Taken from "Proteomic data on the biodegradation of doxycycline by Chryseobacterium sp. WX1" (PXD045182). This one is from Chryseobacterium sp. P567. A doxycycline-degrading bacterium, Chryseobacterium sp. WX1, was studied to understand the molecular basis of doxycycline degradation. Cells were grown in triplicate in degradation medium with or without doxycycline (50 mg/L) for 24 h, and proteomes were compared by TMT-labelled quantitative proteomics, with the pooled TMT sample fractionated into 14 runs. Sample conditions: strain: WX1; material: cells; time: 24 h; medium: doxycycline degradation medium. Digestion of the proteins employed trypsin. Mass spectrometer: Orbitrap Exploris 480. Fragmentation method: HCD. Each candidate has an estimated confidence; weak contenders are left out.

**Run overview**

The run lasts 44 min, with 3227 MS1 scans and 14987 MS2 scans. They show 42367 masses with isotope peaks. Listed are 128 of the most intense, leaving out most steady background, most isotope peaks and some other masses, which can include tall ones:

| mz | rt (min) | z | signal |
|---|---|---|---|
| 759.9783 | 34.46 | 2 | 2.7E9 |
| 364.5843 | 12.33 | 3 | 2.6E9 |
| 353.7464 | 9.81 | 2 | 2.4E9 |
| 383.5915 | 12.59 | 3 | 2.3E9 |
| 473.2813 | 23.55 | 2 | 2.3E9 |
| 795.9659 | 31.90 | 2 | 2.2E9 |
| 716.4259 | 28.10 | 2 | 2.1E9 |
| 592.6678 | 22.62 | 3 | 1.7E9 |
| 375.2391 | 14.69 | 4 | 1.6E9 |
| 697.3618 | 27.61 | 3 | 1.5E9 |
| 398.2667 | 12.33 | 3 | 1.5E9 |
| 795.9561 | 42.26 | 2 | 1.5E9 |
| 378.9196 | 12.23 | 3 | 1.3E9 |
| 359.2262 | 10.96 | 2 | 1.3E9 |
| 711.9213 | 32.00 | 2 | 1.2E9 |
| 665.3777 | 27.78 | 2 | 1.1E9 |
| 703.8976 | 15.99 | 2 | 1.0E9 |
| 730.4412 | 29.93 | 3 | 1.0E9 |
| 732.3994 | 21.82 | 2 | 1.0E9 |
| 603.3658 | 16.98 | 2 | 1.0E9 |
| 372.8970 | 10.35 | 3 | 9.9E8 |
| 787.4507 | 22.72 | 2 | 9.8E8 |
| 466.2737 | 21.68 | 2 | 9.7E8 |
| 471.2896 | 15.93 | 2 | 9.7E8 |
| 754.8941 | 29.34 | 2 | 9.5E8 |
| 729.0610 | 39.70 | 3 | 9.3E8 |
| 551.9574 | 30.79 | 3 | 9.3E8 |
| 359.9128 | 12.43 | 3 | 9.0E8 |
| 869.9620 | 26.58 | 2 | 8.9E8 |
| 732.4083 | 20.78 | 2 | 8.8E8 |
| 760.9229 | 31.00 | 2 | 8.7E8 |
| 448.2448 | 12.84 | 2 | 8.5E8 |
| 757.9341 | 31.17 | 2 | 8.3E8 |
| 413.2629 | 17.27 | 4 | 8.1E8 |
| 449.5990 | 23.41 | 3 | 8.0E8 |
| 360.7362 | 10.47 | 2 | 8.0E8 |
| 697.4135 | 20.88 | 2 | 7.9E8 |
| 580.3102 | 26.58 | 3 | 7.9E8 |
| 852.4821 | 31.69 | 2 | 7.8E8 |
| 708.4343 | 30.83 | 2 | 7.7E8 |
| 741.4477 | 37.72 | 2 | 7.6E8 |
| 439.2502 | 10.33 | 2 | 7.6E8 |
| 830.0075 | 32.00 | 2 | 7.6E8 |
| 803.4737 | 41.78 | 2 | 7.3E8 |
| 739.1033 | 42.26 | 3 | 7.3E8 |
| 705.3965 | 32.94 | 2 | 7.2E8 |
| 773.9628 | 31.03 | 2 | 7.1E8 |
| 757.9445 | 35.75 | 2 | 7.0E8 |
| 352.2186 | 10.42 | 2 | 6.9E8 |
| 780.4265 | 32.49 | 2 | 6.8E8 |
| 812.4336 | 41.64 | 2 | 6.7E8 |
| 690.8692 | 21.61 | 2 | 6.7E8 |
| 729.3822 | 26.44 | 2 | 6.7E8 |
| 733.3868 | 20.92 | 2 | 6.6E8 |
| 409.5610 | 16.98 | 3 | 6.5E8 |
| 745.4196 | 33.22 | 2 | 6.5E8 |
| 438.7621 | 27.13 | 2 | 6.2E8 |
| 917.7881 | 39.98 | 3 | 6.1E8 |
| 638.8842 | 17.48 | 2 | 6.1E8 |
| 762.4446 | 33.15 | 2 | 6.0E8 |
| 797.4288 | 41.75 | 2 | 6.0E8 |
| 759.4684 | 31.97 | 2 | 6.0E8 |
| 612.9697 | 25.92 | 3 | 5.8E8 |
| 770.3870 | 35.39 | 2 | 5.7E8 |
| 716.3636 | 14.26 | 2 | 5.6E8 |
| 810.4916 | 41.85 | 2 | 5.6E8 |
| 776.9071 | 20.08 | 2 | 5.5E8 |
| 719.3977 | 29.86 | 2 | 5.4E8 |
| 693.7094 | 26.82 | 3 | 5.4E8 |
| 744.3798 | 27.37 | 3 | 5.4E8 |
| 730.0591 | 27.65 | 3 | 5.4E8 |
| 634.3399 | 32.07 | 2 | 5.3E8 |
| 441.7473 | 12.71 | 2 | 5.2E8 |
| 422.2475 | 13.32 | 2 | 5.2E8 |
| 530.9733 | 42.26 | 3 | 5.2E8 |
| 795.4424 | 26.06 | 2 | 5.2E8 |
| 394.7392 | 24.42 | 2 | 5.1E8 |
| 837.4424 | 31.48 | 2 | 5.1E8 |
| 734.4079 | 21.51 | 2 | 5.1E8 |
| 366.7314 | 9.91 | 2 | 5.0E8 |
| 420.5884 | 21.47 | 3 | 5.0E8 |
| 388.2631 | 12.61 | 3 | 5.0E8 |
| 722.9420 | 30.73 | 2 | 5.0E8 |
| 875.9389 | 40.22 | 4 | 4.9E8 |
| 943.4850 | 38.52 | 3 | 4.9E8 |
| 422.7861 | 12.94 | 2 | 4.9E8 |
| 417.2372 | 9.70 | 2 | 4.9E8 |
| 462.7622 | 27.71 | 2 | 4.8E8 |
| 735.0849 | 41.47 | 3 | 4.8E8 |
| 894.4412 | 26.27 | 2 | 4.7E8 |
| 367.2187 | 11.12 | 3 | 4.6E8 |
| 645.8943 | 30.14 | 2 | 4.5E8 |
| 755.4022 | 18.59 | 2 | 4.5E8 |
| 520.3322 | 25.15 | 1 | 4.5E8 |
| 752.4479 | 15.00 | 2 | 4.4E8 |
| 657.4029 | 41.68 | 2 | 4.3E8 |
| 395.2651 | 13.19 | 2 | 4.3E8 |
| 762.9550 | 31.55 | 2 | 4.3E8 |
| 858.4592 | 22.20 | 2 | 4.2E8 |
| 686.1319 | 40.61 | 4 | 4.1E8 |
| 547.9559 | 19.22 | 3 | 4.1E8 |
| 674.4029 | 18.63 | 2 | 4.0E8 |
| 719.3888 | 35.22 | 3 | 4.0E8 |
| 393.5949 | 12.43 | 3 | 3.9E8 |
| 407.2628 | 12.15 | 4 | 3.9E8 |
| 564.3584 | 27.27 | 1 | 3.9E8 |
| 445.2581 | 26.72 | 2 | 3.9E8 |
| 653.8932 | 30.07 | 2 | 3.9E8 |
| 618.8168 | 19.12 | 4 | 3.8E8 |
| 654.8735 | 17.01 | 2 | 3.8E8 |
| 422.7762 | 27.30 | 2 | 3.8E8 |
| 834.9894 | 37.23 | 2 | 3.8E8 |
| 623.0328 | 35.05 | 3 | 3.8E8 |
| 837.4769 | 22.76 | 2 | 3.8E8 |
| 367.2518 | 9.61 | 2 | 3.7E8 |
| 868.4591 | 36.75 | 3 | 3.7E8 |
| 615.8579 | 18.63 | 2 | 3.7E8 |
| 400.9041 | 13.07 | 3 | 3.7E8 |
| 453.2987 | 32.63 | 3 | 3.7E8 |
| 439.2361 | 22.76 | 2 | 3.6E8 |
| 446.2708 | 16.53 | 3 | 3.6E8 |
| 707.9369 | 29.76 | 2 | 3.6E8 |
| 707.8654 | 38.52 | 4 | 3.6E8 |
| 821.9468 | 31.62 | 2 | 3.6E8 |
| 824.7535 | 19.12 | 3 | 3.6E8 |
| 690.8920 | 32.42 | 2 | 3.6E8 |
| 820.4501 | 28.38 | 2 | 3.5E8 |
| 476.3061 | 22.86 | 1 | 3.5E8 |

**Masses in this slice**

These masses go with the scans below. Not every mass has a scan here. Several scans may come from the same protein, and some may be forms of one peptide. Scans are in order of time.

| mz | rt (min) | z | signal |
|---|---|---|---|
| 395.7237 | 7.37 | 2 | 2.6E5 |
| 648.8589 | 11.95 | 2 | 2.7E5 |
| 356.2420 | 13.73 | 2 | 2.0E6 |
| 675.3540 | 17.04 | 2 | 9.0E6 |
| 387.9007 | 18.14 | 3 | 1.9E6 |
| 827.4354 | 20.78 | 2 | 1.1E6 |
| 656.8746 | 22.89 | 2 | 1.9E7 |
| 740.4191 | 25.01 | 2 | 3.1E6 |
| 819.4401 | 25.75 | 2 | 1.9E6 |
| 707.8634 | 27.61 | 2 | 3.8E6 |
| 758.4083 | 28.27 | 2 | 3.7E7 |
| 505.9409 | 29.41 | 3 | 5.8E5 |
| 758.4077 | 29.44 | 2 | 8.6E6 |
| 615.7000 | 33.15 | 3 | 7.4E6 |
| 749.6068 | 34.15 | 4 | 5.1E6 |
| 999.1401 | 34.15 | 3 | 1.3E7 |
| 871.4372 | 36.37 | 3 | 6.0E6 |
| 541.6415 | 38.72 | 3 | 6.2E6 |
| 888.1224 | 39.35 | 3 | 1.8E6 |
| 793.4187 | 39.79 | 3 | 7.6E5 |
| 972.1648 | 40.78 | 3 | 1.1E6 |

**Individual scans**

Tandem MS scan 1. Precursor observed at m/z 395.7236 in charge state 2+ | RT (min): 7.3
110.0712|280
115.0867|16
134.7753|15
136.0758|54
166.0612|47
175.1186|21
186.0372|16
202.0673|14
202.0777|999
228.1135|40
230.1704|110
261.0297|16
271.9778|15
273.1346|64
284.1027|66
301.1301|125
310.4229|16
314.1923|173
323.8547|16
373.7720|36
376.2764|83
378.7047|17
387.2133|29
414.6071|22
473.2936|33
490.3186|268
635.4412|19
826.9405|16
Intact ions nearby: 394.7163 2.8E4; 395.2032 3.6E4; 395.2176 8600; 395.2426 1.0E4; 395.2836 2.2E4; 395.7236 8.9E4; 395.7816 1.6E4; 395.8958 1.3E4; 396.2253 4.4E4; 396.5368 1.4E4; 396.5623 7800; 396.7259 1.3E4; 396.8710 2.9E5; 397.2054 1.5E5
Candidates, best first: no peptide assigned

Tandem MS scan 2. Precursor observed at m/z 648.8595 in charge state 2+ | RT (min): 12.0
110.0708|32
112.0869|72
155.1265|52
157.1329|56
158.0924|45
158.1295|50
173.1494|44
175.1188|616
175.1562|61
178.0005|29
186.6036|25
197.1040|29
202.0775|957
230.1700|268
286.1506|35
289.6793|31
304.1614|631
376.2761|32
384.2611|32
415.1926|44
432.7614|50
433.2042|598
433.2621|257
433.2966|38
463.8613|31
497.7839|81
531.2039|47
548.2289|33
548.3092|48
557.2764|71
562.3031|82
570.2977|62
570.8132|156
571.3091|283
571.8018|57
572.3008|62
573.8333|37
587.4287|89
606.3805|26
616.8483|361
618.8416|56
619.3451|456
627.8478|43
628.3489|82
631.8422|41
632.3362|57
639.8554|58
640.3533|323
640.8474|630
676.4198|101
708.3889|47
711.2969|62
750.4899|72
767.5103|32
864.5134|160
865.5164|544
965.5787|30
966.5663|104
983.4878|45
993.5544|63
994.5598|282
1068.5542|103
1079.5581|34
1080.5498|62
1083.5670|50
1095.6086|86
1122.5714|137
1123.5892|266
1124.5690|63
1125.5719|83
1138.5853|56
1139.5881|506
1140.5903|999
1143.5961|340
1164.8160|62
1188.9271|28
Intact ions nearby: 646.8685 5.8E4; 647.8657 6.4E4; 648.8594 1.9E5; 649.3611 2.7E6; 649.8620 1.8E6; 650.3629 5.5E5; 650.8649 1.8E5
Candidates, best first: no confident match

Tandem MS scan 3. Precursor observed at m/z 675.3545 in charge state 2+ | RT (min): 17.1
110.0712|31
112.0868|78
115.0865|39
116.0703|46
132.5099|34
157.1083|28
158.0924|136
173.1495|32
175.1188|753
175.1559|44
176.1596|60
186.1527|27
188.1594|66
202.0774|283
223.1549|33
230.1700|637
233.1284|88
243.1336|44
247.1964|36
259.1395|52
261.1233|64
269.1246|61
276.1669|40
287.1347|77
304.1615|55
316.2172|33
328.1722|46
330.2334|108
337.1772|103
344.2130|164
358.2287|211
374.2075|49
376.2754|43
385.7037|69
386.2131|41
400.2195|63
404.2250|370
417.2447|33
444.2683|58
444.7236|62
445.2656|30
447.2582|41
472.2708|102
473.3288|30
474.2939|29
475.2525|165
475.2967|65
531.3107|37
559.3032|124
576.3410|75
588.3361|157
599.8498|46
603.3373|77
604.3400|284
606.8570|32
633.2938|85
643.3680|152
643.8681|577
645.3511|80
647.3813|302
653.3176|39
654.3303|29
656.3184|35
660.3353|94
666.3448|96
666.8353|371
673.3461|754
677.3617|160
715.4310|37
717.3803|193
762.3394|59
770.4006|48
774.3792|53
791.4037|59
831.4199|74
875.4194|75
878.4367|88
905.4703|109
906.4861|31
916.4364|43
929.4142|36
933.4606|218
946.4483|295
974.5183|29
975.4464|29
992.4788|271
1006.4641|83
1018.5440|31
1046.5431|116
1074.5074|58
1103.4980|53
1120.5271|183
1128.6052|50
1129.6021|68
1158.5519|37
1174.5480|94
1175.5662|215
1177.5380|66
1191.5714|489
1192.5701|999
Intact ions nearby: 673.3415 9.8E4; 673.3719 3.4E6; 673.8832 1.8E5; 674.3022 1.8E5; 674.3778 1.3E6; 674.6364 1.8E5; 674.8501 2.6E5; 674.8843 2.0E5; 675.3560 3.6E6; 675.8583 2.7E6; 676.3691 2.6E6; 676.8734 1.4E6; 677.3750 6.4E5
Candidates, best first:
* [TMT6plex]-QNSNPYLER	0.99
Protein: Glutamyl-tRNA reductase (hemA, A0A0N0ZV39, Chryseobacterium indologenes)
Annotation: 112.0868 (immonium R-NH3), 157.1083 (y1-H2O), 158.0924 (y1-NH3), 175.1188 (y1), 230.1700 (whole tag), 287.1347 (y2-NH3), 304.1615 (y2), 330.2334 (a1), 358.2287 (b1), 374.2075 (int(PYL)), 400.2195 (y3-NH3), 417.2447 (y3), 472.2708 (b2), 531.3107 (a3), 559.3032 (b3), 645.3511 (a4), 656.3184 (b4-NH3), 660.3353 (y5-NH3), 666.3448 (precursor-H2O²⁺), 666.8353 (precursor-NH3²⁺), 673.3461 (b4), 677.3617 (y5), 770.4006 (b5), 774.3792 (y6-NH3), 791.4037 (y6), 878.4367 (y7), 905.4703 (a6), 916.4364 (b6-NH3), 933.4606 (b6), 975.4464 (y8-NH3), 992.4788 (y8), 1018.5440 (a7), 1046.5431 (b7), 1158.5519 (b8-NH3)
Apparently also in the isolation window: [TMT6plex]-NMLENDQTR [z=2] - 276.1669 (y2), 404.2250 (y3), 475.2525 (b2), 588.3361 (b3), 633.2938 (y5), 717.3803 (b4), 762.3394 (y6), 831.4199 (b5), 875.4194 (y7), 946.4483 (b6), 1006.4641 (y8), 1074.5074 (b7)

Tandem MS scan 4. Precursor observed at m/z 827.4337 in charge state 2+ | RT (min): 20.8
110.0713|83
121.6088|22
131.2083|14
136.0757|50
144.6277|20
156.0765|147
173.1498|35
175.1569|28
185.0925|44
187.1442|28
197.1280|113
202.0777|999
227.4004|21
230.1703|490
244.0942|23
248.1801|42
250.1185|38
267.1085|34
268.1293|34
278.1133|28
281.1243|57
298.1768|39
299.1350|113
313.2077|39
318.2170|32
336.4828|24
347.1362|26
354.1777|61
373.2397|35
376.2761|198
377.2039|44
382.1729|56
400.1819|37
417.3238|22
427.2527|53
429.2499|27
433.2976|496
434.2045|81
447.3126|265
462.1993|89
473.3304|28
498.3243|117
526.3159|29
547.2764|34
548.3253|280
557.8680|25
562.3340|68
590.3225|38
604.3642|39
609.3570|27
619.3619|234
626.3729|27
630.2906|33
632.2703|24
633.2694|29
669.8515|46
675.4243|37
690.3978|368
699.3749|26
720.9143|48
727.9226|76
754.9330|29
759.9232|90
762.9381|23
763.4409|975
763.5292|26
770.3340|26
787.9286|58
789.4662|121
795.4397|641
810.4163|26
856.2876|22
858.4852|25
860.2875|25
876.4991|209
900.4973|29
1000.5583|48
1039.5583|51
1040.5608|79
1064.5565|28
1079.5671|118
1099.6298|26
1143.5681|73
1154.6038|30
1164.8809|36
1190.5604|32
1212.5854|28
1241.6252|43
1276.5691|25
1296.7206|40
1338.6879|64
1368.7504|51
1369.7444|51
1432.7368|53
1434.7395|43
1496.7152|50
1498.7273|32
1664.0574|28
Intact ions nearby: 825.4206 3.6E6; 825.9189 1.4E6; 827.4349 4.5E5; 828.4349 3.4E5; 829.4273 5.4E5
Candidates, best first:
* [TMT6plex]-M[Oxidation]NVM[Oxidation]QNLDAK[TMT6plex]	0.90
Protein: Ribosomal RNA small subunit methyltransferase H (rsmH, A0A411DSC1, Chryseobacterium indologenes)
Annotation: 230.1703 (whole tag), 376.2761 (y1), 377.2039 (b1), 427.2527 (b2-CH4SO), 447.3126 (y2), 526.3159 (b3-CH4SO), 562.3340 (y3), 590.3225 (b3), 675.4243 (y4), 789.4662 (y5), 795.4397 (precursor-CH4SO²⁺), 900.4973 (y6-NH3), 1000.5583 (y7-CH4SO), 1064.5565 (y7), 1099.6298 (y8-CH4SO), 1143.5681 (b8-CH4SO)

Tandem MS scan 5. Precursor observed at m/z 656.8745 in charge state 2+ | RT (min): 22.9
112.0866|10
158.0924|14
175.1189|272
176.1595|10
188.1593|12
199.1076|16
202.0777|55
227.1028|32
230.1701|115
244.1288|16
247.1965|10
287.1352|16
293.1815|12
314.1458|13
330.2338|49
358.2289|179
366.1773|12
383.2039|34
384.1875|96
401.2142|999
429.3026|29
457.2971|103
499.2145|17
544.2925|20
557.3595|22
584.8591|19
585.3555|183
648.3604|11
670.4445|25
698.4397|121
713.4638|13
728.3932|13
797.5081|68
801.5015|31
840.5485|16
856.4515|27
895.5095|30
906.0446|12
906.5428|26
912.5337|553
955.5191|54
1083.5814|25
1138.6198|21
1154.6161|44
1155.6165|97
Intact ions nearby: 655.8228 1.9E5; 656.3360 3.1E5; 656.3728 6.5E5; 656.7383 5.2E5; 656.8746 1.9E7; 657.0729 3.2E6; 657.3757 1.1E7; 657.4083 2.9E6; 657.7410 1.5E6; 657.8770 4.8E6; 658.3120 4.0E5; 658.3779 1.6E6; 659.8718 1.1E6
Candidates, best first:
* [TMT6plex]-QVQIVDPER	0.99
Protein: UvrABC system protein C (uvrC, A0AAD0YYW4, Chryseobacterium indologenes)
Annotation: 112.0866 (immonium R-NH3), 158.0924 (y1-NH3), 175.1189 (y1), 199.1076 (int(PE-CO)), 227.1028 (int(PE)), 230.1701 (whole tag), 287.1352 (y2-NH3), 330.2338 (a1), 358.2289 (b1), 383.2039 (y3-H2O), 384.1875 (y3-NH3), 401.2142 (y3), 429.3026 (a2), 457.2971 (b2), 499.2145 (y4-NH3), 557.3595 (a3), 585.3555 (b3), 648.3604 (precursor-NH3²⁺), 670.4445 (a4), 698.4397 (b4), 728.3932 (y6), 797.5081 (b5), 856.4515 (y7), 895.5095 (b6-NH3), 912.5337 (b6), 955.5191 (y8), 1138.6198 (b8)

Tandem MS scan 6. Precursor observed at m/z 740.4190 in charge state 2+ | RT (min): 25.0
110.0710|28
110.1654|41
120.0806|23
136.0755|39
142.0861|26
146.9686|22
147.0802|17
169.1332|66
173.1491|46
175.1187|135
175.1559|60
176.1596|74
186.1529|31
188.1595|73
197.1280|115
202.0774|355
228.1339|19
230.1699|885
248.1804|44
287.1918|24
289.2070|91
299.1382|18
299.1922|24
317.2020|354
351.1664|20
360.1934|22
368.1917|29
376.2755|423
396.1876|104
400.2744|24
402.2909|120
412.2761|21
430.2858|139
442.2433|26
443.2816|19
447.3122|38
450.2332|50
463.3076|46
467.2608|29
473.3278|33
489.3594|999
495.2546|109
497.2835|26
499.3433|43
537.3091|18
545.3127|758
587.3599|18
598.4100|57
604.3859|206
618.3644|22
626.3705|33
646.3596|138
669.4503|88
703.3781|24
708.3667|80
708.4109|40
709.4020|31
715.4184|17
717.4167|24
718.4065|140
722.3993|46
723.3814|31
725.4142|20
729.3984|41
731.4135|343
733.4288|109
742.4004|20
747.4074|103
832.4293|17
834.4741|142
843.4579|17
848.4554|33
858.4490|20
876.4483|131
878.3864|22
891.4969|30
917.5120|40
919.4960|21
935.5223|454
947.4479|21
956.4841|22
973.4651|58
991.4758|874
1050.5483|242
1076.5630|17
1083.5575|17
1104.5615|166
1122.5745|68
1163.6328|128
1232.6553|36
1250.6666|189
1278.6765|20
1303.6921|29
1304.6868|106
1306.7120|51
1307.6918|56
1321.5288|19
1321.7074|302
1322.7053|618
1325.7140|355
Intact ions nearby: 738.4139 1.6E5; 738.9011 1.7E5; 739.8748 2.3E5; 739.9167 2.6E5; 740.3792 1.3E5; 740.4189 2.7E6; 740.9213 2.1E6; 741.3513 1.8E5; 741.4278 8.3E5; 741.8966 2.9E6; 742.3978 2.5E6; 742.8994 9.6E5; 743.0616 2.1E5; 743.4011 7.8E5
Candidates, best first:
* [TMT6plex]-SIDTTEDLK[TMT6plex]	0.99
Protein: a variant or close relative of Ribosomal RNA small subunit methyltransferase H (rsmH, A0A411DSC1, Chryseobacterium indologenes)
Annotation: 230.1699 (whole tag), 289.2070 (a1), 317.2020 (b1), 376.2755 (y1), 402.2909 (a2), 412.2761 (b2-H2O), 430.2858 (b2), 489.3594 (y2), 545.3127 (b3), 587.3599 (y3-NH3), 604.3859 (y3), 618.3644 (a4), 646.3596 (b4), 715.4184 (y4-H2O), 729.3984 (b5-H2O), 731.4135 (precursor-H2O²⁺), 733.4288 (y4), 747.4074 (b5), 834.4741 (y5), 848.4554 (a6), 876.4483 (b6), 917.5120 (y6-H2O), 935.5223 (y6), 973.4651 (b7-H2O), 991.4758 (b7), 1050.5483 (y7), 1076.5630 (a8), 1104.5615 (b8), 1163.6328 (y8)

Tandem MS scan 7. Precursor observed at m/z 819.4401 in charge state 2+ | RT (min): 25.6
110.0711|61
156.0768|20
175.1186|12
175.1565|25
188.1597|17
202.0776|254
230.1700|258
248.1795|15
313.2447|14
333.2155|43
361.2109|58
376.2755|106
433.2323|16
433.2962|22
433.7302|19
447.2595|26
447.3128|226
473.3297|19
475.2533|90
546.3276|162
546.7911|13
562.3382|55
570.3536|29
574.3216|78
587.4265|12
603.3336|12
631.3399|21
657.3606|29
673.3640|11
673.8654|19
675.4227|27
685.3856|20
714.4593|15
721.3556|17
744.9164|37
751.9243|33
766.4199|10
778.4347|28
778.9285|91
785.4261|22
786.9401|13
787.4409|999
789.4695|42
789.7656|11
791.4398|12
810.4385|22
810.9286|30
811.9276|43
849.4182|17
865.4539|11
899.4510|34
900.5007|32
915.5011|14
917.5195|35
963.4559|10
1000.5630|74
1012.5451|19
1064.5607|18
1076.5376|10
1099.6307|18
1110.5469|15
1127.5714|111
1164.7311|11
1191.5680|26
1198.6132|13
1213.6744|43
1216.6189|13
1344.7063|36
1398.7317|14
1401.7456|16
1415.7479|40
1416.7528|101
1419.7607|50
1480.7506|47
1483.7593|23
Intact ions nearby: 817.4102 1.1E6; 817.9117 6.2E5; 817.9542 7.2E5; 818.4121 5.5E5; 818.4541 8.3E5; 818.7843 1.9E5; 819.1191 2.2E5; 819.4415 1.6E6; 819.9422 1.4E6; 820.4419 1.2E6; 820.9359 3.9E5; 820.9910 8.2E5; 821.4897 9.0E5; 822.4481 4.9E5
Compared with scan 4, the neutral mass is about 15.99 Da lighter. Shared peaks include that scan's y1, y2, y3, y4, y5 and y7. Moved by the same mass: scan 4's b1 to 361.2109, b3 to 574.3216.
Candidates, best first:
* [TMT6plex]-MNVM[Oxidation]QNLDAK[TMT6plex]	0.99
Protein: Ribosomal RNA small subunit methyltransferase H (rsmH, A0A411DSC1, Chryseobacterium indologenes)
Annotation: 230.1700 (whole tag), 333.2155 (a1), 361.2109 (b1), 376.2755 (y1), 447.2595 (a2), 447.3128 (y2), 475.2533 (b2), 546.3276 (a3), 562.3382 (y3), 574.3216 (b3), 657.3606 (b4-CH4SO), 675.4227 (y4), 721.3556 (b4), 787.4409 (precursor-CH4SO²⁺), 789.4695 (y5), 810.4385 (precursor-H2O²⁺), 810.9286 (precursor-NH3²⁺), 849.4182 (b5), 900.5007 (y6-NH3), 917.5195 (y6), 963.4559 (b6), 1000.5630 (y7-CH4SO), 1012.5451 (b7-CH4SO), 1064.5607 (y7), 1076.5376 (b7), 1099.6307 (y8-CH4SO), 1127.5714 (b8-CH4SO), 1191.5680 (b8), 1198.6132 (b9-CH4SO), 1213.6744 (y9-CH4SO)

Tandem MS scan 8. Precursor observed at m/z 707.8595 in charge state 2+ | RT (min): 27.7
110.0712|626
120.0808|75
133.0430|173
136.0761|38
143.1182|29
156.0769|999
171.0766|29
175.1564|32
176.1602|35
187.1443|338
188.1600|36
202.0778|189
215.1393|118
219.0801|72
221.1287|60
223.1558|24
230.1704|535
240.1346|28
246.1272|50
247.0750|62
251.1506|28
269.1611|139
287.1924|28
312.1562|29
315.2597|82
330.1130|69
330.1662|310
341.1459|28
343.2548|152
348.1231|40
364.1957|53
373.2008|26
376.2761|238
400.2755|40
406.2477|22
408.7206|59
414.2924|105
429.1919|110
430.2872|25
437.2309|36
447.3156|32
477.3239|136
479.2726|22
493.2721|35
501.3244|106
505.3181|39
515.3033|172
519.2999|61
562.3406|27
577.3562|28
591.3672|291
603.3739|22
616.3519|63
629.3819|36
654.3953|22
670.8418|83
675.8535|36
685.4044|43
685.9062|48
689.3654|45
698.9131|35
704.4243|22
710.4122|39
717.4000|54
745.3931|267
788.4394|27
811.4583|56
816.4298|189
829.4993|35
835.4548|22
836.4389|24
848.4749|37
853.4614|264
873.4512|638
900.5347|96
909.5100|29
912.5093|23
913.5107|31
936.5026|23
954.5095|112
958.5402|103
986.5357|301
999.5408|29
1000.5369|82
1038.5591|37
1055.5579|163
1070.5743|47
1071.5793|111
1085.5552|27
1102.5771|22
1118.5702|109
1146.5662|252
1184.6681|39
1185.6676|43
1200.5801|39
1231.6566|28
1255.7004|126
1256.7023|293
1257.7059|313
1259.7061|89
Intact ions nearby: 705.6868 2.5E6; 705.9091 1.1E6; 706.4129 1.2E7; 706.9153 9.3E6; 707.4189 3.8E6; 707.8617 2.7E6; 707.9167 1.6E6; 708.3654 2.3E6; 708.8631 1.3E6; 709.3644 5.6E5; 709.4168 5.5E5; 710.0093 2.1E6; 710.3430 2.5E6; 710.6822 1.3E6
Candidates, best first:
* [TMT6plex]-GLDTEAGIC[Carbamidomethyl]IH	0.90
Protein: L-lysine-epsilon aminotransferase (EU348_22120, A0A411DTT3, Chryseobacterium indologenes)
Annotation: 110.0712 (immonium H), 133.0430 (immonium C(cam)), 156.0769 (y1), 230.1704 (whole tag), 251.1506 (y2-H2O), 269.1611 (y2), 287.1924 (b1), 312.1562 (int(LDT-H2O)), 330.1662 (int(LDT)), 400.2755 (b2), 429.1919 (y3), 515.3033 (b3), 616.3519 (b4), 717.4000 (a5), 745.3931 (b5), 788.4394 (a6), 816.4298 (b6), 873.4512 (b7), 958.5402 (a8), 986.5357 (b8), 1118.5702 (a9), 1146.5662 (b9)

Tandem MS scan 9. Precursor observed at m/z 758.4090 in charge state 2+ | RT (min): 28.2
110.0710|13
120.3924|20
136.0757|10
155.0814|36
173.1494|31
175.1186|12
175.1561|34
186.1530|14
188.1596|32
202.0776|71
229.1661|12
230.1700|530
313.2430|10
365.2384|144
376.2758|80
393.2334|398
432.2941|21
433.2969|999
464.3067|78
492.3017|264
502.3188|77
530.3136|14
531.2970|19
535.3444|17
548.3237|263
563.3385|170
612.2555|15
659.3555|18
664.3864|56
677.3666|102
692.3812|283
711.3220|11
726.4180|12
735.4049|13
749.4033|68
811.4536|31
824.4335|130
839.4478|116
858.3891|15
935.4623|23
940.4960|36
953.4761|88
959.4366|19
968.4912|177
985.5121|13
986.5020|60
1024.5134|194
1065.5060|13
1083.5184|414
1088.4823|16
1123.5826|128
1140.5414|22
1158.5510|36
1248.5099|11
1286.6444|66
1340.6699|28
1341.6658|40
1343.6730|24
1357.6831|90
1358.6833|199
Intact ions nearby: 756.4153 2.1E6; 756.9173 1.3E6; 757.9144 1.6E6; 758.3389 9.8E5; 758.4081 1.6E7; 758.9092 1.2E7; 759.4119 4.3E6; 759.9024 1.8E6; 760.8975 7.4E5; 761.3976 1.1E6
Candidates, best first:
* [TMT6plex]-YVAEFEDGK[TMT6plex]	0.99
Protein: Bifunctional aspartate kinase/homoserine dehydrogenase I (thrA, A0A411DK89, Chryseobacterium indologenes)
Annotation: 136.0757 (immonium Y), 230.1700 (whole tag), 365.2384 (a1), 376.2758 (y1), 393.2334 (b1), 433.2969 (y2), 464.3067 (a2), 492.3017 (b2), 530.3136 (y3-H2O), 531.2970 (y3-NH3), 535.3444 (a3), 548.3237 (y3), 563.3385 (b3), 659.3555 (y4-H2O), 664.3864 (a4), 677.3666 (y4), 692.3812 (b4), 749.4033 (precursor-H2O²⁺), 811.4536 (a5), 824.4335 (y5), 839.4478 (b5), 935.4623 (y6-H2O), 940.4960 (a6), 953.4761 (y6), 968.4912 (b6), 1024.5134 (y7), 1065.5060 (b7-H2O), 1083.5184 (b7), 1123.5826 (y8), 1140.5414 (b8)

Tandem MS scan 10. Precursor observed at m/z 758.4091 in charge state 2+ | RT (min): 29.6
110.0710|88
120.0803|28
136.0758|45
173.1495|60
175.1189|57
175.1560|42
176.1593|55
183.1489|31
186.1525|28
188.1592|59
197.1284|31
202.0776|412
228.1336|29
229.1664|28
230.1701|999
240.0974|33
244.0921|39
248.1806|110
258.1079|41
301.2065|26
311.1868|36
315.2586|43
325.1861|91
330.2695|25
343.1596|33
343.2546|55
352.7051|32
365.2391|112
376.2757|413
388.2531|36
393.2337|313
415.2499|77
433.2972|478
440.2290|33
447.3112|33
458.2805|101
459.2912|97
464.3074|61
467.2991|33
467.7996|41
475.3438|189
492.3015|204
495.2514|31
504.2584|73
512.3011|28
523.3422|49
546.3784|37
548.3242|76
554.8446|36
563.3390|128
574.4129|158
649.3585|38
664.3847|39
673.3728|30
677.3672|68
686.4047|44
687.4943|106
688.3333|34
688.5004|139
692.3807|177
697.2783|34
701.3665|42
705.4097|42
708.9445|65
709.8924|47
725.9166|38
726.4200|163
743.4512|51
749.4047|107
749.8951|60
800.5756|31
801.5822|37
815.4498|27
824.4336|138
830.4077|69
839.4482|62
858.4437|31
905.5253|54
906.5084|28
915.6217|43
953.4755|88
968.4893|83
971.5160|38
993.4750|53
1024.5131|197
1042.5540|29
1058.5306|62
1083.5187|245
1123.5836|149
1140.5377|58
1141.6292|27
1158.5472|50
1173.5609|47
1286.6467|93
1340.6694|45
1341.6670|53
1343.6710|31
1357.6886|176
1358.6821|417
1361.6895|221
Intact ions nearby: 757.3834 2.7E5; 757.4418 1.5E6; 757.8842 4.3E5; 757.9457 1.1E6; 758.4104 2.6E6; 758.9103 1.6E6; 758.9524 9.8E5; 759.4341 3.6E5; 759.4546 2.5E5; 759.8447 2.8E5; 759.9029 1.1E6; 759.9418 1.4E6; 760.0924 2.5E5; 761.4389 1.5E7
Same precursor as scan 9. Recurring here: that scan's y1, y2, y3, y4, y5, y6, y7 and y8.
Candidates, best first:
* [TMT6plex]-YVAEFEDGK[TMT6plex]	0.99
Protein: Bifunctional aspartate kinase/homoserine dehydrogenase I (thrA, A0A411DK89, Chryseobacterium indologenes)
Annotation: 120.0803 (immonium F), 136.0758 (immonium Y), 230.1701 (whole tag), 365.2391 (a1), 376.2757 (y1), 393.2337 (b1), 433.2972 (y2), 464.3074 (a2), 492.3015 (b2), 548.3242 (y3), 563.3390 (b3), 664.3847 (a4), 677.3672 (y4), 692.3807 (b4), 749.4047 (precursor-H2O²⁺), 749.8951 (precursor-NH3²⁺), 824.4336 (y5), 839.4482 (b5), 953.4755 (y6), 968.4893 (b6), 1024.5131 (y7), 1083.5187 (b7), 1123.5836 (y8), 1140.5377 (b8)

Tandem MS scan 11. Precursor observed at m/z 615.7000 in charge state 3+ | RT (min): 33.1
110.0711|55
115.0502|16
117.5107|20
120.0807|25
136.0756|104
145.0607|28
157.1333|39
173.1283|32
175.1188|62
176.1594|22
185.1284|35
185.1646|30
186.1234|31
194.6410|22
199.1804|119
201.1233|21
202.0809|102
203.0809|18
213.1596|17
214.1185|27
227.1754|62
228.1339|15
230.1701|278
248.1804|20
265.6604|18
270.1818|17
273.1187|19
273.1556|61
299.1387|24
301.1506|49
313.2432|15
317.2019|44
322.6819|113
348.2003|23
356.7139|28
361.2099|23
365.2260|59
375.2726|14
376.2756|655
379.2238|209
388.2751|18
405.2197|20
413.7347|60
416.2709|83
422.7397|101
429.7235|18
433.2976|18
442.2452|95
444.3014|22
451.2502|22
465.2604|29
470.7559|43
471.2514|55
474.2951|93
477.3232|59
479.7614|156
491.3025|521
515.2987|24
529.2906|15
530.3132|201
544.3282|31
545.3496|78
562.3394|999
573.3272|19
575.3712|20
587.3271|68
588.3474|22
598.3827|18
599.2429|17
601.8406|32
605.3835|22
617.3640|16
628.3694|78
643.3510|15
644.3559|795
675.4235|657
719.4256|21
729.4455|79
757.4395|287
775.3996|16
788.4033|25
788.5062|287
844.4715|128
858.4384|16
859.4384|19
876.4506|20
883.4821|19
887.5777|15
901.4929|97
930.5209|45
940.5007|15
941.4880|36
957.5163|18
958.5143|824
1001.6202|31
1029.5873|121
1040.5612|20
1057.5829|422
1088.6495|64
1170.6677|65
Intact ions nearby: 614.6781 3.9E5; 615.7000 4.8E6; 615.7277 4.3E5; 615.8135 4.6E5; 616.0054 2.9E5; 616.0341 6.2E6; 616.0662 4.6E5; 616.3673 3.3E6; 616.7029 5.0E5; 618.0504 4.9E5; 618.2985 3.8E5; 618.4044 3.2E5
Candidates, best first:
* [TMT6plex]-SVNNISGGVILADK[TMT6plex]	0.99
Protein: Uncharacterized protein (EU348_10445, A0A411DMI5, Chryseobacterium indologenes)
Annotation: 115.0502 (int(GG)), 145.0607 (int(SG)), 157.1333 (int(LA-CO)), 173.1283 (int(IS-CO)), 185.1284 (int(LA)), 185.1646 (int(VI-CO)), 186.1234 (int(VN-CO)), 199.1804 (int(IL-CO)), 201.1233 (int(IS)), 202.0809 (int(SGG)), 213.1596 (int(VI)), 214.1185 (int(VN)), 227.1754 (int(IL)), 228.1339 (int(NI)), 230.1701 (whole tag), 270.1818 (int(GVI)), 301.1506 (int(SGGV)), 317.2019 (b1), 376.2756 (y1), 388.2751 (a2), 416.2709 (b2), 491.3025 (y2), 530.3132 (b3), 544.3282 (y3-H2O), 562.3394 (y3), 644.3559 (b4), 675.4235 (y4), 729.4455 (a5), 757.4395 (b5), 788.5062 (y5), 844.4715 (b6), 883.4821 (b7-H2O), 887.5777 (y6), 901.4929 (b7), 930.5209 (a8), 940.5007 (b8-H2O), 941.4880 (b8-NH3), 958.5143 (b8), 1001.6202 (y8), 1029.5873 (a9), 1040.5612 (b9-NH3), 1057.5829 (b9), 1088.6495 (y9), 1170.6677 (b10)

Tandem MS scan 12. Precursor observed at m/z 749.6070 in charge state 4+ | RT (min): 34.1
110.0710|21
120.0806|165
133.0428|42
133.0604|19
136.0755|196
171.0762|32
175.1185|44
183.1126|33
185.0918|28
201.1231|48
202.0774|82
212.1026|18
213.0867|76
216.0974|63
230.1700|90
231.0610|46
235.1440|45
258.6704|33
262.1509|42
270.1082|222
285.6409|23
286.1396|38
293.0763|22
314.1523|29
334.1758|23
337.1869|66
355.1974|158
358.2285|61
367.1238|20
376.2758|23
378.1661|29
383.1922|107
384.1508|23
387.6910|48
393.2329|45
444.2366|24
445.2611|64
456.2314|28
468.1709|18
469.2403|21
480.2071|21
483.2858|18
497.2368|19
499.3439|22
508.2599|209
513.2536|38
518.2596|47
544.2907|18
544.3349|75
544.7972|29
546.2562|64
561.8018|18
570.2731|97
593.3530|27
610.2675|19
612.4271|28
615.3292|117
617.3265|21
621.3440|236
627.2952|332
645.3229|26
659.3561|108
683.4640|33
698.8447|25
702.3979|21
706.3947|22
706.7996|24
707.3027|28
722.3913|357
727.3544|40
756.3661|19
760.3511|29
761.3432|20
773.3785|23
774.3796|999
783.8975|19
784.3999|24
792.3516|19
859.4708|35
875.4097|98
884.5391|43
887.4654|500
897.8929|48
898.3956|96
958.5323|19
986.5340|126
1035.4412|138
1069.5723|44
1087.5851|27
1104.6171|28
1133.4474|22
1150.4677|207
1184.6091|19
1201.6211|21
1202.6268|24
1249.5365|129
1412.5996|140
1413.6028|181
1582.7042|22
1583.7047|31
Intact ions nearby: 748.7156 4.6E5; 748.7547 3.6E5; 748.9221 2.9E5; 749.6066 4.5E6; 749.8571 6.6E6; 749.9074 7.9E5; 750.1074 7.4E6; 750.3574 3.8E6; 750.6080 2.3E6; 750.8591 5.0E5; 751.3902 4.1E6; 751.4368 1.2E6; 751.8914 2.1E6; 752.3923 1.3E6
Candidates, best first:
* [TMT6plex]-QSVDDLVTNPDGIYVDC[Carbamidomethyl]TFGGGGHSR	0.99
Protein: Ribosomal RNA small subunit methyltransferase H (rsmH, A0A411DSC1, Chryseobacterium indologenes)
Annotation: 110.0710 (immonium H), 120.0806 (immonium F), 133.0428 (immonium C(cam)), 136.0755 (immonium Y), 175.1185 (y1), 183.1126 (int(VT-H2O)), 185.0918 (int(PD-CO)), 201.1231 (int(VT)), 212.1026 (int(NP)), 213.0867 (int(PD)), 216.0974 (int(TN)), 230.1700 (whole tag), 231.0610 (int(DD)), 262.1509 (y2), 270.1082 (int(PDG)), 285.6409 (y6²⁺), 286.1396 (int(DGI)), 314.1523 (y7²⁺), 334.1758 (int(GIY)), 358.2285 (b1), 378.1661 (int(YVD)), 383.1922 (int(PDGI)), 384.1508 (int(NPDG)), 445.2611 (b2), 456.2314 (y4), 513.2536 (y5), 546.2562 (int(PDGIY)), 570.2731 (y6), 610.2675 (y7-NH3), 627.2952 (y7), 645.3229 (int(PDGIYV)), 659.3561 (b4), 706.7996 (y13²⁺), 707.3027 (y13²⁺ isotope), 756.3661 (b5-H2O), 774.3796 (b5), 859.4708 (a6), 875.4097 (y9), 887.4654 (b6), 897.8929 (y17²⁺), 898.3956 (y17²⁺ isotope), 986.5340 (b7), 1035.4412 (y10), 1069.5723 (b8-H2O), 1087.5851 (b8), 1133.4474 (y11-NH3), 1150.4677 (y11), 1184.6091 (b9-NH3), 1201.6211 (b9), 1202.6268 (b9 isotope), 1249.5365 (y12), 1412.5996 (y13), 1413.6028 (y13 isotope), 1582.7042 (y15), 1583.7047 (y15 isotope)

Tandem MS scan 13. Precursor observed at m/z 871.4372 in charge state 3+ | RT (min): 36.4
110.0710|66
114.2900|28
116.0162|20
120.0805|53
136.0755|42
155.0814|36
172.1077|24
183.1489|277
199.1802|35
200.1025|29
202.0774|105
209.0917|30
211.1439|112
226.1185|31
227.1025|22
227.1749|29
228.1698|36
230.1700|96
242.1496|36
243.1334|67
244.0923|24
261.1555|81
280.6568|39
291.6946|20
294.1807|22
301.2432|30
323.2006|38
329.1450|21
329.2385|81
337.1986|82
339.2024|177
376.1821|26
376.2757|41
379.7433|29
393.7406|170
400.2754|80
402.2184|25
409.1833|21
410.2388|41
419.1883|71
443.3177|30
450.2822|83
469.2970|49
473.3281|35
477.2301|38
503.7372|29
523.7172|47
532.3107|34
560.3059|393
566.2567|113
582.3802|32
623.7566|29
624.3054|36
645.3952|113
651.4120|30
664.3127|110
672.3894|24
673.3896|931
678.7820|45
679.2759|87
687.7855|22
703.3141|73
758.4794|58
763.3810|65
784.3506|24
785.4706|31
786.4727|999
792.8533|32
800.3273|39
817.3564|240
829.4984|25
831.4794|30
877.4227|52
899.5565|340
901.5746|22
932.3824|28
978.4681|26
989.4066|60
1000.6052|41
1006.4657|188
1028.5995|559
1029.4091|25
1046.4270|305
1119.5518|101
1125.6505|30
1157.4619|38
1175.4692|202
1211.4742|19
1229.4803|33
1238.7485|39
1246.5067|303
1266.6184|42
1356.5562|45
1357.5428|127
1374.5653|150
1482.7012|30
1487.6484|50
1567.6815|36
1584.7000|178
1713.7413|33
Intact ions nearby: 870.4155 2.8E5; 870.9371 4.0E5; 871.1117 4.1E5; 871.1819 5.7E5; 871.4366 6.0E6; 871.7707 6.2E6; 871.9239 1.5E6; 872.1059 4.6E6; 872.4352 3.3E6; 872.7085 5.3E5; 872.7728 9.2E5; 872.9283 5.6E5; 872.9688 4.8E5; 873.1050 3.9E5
Candidates, best first:
* [TMT6plex]-VAC[Carbamidomethyl]IIIEPIQAEGGDNHFRDE	0.99
Protein: L-lysine-epsilon aminotransferase (EU348_22120, A0A411DTT3, Chryseobacterium indologenes)
Annotation: 110.0710 (immonium H), 120.0805 (immonium F), 172.1077 (int(QA-CO)), 183.1489 (int(PI-CO)), 199.1802 (int(II-CO)), 200.1025 (int(QA)), 209.0917 (int(EP-H2O)), 211.1439 (int(PI)), 227.1025 (int(EP)), 227.1749 (int(II)), 230.1700 (whole tag), 242.1496 (int(IQ)), 243.1334 (int(IE)), 244.0923 (int(EGG)), 301.2432 (a1), 329.1450 (int(QAE)), 329.2385 (b1), 339.2024 (int(PIQ)), 400.2754 (b2), 409.1833 (y6²⁺), 410.2388 (int(PIQA)), 419.1883 (y3), 523.7172 (y9²⁺), 532.3107 (a3), 560.3059 (b3), 566.2567 (y4), 623.7566 (y11²⁺), 645.3952 (a4), 673.3896 (b4), 678.7820 (y12-H2O²⁺), 679.2759 (y12-NH3²⁺), 687.7855 (y12²⁺), 703.3141 (y5), 758.4794 (a5), 786.4727 (b5), 792.8533 (y14²⁺), 800.3273 (y6-NH3), 817.3564 (y6), 899.5565 (b6), 932.3824 (y7), 989.4066 (y8), 1000.6052 (a7), 1028.5995 (b7), 1029.4091 (y9-NH3), 1046.4270 (y9), 1125.6505 (b8), 1157.4619 (y10-H2O), 1175.4692 (y10), 1229.4803 (y11-NH3), 1246.5067 (y11), 1356.5562 (y12-H2O), 1357.5428 (y12-NH3), 1374.5653 (y12), 1487.6484 (y13), 1567.6815 (y14-NH3), 1584.7000 (y14), 1713.7413 (y15)

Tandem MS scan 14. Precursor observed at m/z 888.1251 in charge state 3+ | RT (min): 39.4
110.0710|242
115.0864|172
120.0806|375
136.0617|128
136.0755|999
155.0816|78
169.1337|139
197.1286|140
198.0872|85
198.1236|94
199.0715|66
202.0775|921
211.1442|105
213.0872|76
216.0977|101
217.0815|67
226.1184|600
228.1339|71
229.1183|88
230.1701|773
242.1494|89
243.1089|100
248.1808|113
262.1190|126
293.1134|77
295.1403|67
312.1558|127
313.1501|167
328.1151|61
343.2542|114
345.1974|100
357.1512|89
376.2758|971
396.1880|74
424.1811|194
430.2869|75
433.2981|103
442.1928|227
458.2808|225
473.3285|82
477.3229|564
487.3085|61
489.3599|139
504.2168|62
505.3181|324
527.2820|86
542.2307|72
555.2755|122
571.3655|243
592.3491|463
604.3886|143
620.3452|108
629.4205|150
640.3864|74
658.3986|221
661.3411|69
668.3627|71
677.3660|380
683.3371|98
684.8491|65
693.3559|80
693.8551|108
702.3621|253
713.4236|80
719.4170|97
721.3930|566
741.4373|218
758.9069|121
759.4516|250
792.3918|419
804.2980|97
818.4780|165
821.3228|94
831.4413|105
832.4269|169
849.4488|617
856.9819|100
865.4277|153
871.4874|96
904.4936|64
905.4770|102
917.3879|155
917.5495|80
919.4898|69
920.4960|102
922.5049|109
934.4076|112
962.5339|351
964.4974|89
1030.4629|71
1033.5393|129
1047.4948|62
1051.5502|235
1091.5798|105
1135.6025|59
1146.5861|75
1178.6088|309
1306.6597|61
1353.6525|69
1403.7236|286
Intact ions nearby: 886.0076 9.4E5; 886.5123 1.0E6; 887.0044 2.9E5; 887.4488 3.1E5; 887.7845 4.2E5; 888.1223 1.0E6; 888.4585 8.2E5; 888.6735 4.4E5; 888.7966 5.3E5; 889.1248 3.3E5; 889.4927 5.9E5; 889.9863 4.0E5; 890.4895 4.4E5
Candidates, best first:
* FNNQMGEILVLPQSELQEDTK[TMT6plex]	0.99
Protein: Tryptophan--tRNA ligase (trpS, A0A411DNV6, Chryseobacterium indologenes)
Annotation: 120.0806 (immonium F), 230.1701 (whole tag), 262.1190 (b2), 295.1403 (int(PQS-H2O)), 313.1501 (int(PQS)), 357.1512 (int(NNQ)), 376.2758 (y1), 442.1928 (int(PQSE)), 477.3229 (y2), 504.2168 (b4), 555.2755 (int(PQSEL)), 592.3491 (y3), 683.3371 (int(PQSELQ)), 693.3559 (y10-H2O²⁺), 693.8551 (y10-NH3²⁺), 702.3621 (y10²⁺), 721.3930 (y4), 758.9069 (y11²⁺), 804.2980 (b7-NH3), 821.3228 (b7), 831.4413 (y5-H2O), 832.4269 (y5-NH3), 849.4488 (y5), 917.3879 (b8-NH3), 934.4076 (b8), 962.5339 (y6), 1030.4629 (b9-NH3), 1047.4948 (b9), 1091.5798 (y7), 1135.6025 (y18-NH3²⁺), 1178.6088 (y8), 1306.6597 (y9), 1403.7236 (y10)

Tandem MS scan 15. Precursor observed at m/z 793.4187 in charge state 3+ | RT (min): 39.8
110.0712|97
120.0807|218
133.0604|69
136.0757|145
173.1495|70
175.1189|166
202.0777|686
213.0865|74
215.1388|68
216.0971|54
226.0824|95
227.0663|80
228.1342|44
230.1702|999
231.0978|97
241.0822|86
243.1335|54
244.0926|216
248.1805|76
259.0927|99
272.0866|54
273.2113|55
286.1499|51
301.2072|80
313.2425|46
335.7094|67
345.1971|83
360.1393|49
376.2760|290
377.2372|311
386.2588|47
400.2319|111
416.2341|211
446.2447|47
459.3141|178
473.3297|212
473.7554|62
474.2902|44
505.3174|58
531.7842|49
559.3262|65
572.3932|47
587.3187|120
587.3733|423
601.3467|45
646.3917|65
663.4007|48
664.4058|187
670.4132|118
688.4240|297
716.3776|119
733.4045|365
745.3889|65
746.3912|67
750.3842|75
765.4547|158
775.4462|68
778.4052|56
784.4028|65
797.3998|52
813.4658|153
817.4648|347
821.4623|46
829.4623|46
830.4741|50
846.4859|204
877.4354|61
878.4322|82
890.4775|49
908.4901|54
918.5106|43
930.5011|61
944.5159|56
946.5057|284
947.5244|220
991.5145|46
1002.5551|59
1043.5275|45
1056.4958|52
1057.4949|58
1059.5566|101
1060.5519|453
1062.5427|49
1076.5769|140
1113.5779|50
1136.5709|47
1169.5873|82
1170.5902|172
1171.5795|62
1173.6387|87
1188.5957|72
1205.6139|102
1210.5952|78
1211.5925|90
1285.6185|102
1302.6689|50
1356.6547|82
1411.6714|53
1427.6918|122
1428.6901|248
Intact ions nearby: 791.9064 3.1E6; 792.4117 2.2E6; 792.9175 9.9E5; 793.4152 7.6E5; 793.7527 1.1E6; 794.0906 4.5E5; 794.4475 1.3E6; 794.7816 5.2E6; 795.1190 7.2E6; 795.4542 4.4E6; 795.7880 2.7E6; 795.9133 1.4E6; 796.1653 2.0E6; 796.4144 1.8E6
Candidates, best first:
* [TMT6plex]-FPITEENLEETIK[TMT6plex]NEN	0.99
Protein: L-lysine-epsilon aminotransferase (EU348_22120, A0A411DTT3, Chryseobacterium indologenes)
Annotation: 120.0807 (immonium F), 133.0604 (y1), 230.1702 (whole tag), 244.0926 (y2-H2O), 360.1393 (int(TEE)), 377.2372 (b1), 474.2902 (b2), 572.3932 (int(TIK[TMT6plex])), 587.3733 (b3), 601.3467 (int(K[TMT6plex]NE)), 670.4132 (b4-H2O), 688.4240 (b4), 716.3776 (y4-NH3), 733.4045 (y4), 817.4648 (b5), 829.4623 (y5-NH3), 846.4859 (y5), 918.5106 (a6), 930.5011 (y6-NH3), 946.5057 (b6), 947.5244 (y6), 1043.5275 (b7-NH3), 1059.5566 (y7-NH3), 1060.5519 (b7), 1076.5769 (y7), 1173.6387 (b8), 1188.5957 (y8-NH3), 1205.6139 (y8), 1302.6689 (b9)

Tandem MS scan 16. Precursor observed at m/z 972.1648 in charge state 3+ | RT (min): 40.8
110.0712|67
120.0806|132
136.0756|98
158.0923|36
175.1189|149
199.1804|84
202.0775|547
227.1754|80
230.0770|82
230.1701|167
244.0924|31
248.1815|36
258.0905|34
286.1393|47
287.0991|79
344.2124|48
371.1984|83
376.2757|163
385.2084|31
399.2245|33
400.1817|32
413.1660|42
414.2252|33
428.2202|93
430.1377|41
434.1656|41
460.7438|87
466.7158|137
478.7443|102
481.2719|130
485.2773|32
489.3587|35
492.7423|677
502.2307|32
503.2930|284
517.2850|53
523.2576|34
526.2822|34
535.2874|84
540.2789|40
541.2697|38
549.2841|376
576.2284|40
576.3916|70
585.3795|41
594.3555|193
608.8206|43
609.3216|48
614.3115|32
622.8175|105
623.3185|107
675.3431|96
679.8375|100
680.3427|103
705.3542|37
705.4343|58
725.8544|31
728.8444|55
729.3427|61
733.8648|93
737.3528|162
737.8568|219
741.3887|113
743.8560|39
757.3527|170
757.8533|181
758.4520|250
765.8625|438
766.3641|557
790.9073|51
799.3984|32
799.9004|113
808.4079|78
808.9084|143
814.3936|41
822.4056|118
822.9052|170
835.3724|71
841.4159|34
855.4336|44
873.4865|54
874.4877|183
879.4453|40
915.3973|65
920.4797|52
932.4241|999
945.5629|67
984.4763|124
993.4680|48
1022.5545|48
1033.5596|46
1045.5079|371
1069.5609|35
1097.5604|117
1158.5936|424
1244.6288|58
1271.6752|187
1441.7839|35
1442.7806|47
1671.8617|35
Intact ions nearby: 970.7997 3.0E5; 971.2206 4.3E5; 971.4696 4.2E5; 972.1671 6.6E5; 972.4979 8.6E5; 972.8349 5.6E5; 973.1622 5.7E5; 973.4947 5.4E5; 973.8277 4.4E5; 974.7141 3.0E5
Candidates, best first:
* [TMT6plex]-NHLM[Oxidation]NELFNDGLIILPC[Carbamidomethyl]GDQSLR	0.99
Protein: L-lysine-epsilon aminotransferase (EU348_22120, A0A411DTT3, Chryseobacterium indologenes)
Annotation: 110.0712 (immonium H), 120.0806 (immonium F), 158.0923 (y1-NH3), 175.1189 (y1), 199.1804 (int(LI-CO)), 227.1754 (int(LI)), 230.0770 (int(ND)), 230.1701 (whole tag), 244.0924 (int(NE)), 258.0905 (int(PC[Carbamidomethyl])), 286.1393 (int(DGL)), 287.0991 (int(NDG)), 344.2124 (b1), 371.1984 (b4²⁺), 399.2245 (int(DGLI)), 400.1817 (int(NDGL)), 428.2202 (b5²⁺), 430.1377 (int(PC[Carbamidomethyl]GD)), 434.1656 (int(FNDG)), 466.7158 (y8²⁺), 481.2719 (b2), 485.2773 (y4-H2O), 492.7423 (b6²⁺), 503.2930 (y4), 523.2576 (y9²⁺), 540.2789 (b7-H2O²⁺), 549.2841 (b7²⁺), 594.3555 (b3), 622.8175 (b8²⁺), 623.3185 (b8²⁺ isotope), 675.3431 (y6), 679.8375 (b9²⁺), 680.3427 (b9²⁺ isotope), 728.8444 (b10-NH3²⁺), 729.3427 (b10-NH3²⁺ isotope), 737.3528 (b10²⁺), 737.8568 (b10²⁺ isotope), 741.3887 (b4), 757.3527 (b11-NH3²⁺), 757.8533 (b11-NH3²⁺ isotope), 765.8625 (b11²⁺), 766.3641 (b11²⁺ isotope), 822.4056 (b12²⁺), 822.9052 (b12²⁺ isotope), 835.3724 (y7), 855.4336 (b5), 915.3973 (y8-NH3), 920.4797 (b6-CH4SO), 932.4241 (y8), 984.4763 (b6), 1033.5596 (b7-CH4SO), 1045.5079 (y9), 1069.5609 (a7), 1097.5604 (b7), 1158.5936 (y10), 1244.6288 (b8), 1271.6752 (y11), 1441.7839 (y13), 1442.7806 (y13 isotope)

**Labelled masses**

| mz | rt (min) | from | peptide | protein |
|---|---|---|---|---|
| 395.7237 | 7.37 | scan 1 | unassigned | - |
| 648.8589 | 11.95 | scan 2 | unassigned | - |
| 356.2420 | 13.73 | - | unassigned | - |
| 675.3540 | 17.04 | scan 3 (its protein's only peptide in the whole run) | [TMT6plex]-QNSNPYLER | hemA (rests on one peptide) |
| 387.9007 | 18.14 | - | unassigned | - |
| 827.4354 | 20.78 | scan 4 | [TMT6plex]-M[Oxidation]NVM[Oxidation]QNLDAK[TMT6plex] | rsmH |
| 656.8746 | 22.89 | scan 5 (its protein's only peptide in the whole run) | [TMT6plex]-QVQIVDPER | uvrC (rests on one peptide) |
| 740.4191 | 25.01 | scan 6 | [TMT6plex]-SIDTTEDLK[TMT6plex] | a variant or close relative of rsmH |
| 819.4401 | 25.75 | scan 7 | [TMT6plex]-MNVM[Oxidation]QNLDAK[TMT6plex] | rsmH |
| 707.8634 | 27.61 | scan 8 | [TMT6plex]-GLDTEAGIC[Carbamidomethyl]IH | L-lysine-epsilon aminotransferase (A0A411DTT3) |
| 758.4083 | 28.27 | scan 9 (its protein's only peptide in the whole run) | [TMT6plex]-YVAEFEDGK[TMT6plex] | thrA (rests on one peptide) |
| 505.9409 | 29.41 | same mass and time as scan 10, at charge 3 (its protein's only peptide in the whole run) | [TMT6plex]-YVAEFEDGK[TMT6plex] | thrA (rests on one peptide) |
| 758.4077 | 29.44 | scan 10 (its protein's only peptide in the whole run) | [TMT6plex]-YVAEFEDGK[TMT6plex] | thrA (rests on one peptide) |
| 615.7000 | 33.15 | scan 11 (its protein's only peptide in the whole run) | [TMT6plex]-SVNNISGGVILADK[TMT6plex] | Uncharacterized protein (A0A411DMI5) (rests on one peptide) |
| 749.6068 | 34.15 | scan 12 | [TMT6plex]-QSVDDLVTNPDGIYVDC[Carbamidomethyl]TFGGGGHSR | rsmH |
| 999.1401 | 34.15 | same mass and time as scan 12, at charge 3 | [TMT6plex]-QSVDDLVTNPDGIYVDC[Carbamidomethyl]TFGGGGHSR | rsmH |
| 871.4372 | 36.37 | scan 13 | [TMT6plex]-VAC[Carbamidomethyl]IIIEPIQAEGGDNHFRDE | L-lysine-epsilon aminotransferase (A0A411DTT3) |
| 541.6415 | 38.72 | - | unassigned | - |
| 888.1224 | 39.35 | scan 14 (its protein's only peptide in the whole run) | FNNQMGEILVLPQSELQEDTK[TMT6plex] | trpS (rests on one peptide) |
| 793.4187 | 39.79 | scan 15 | [TMT6plex]-FPITEENLEETIK[TMT6plex]NEN | L-lysine-epsilon aminotransferase (A0A411DTT3) |
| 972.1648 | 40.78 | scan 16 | [TMT6plex]-NHLM[Oxidation]NELFNDGLIILPC[Carbamidomethyl]GDQSLR | L-lysine-epsilon aminotransferase (A0A411DTT3) |

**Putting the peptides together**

- Scans 4, 6, 7 and 12: 3 peptides of Ribosomal RNA small subunit methyltransferase H (rsmH, A0A411DSC1, Chryseobacterium indologenes) or of its close relatives.
- Scans 8, 13, 15 and 16: 4 peptides of L-lysine-epsilon aminotransferase (EU348_22120, A0A411DTT3, Chryseobacterium indologenes). These scans cover residues 140-150, 192-207, 224-244 and 393-415 of its 441 residues.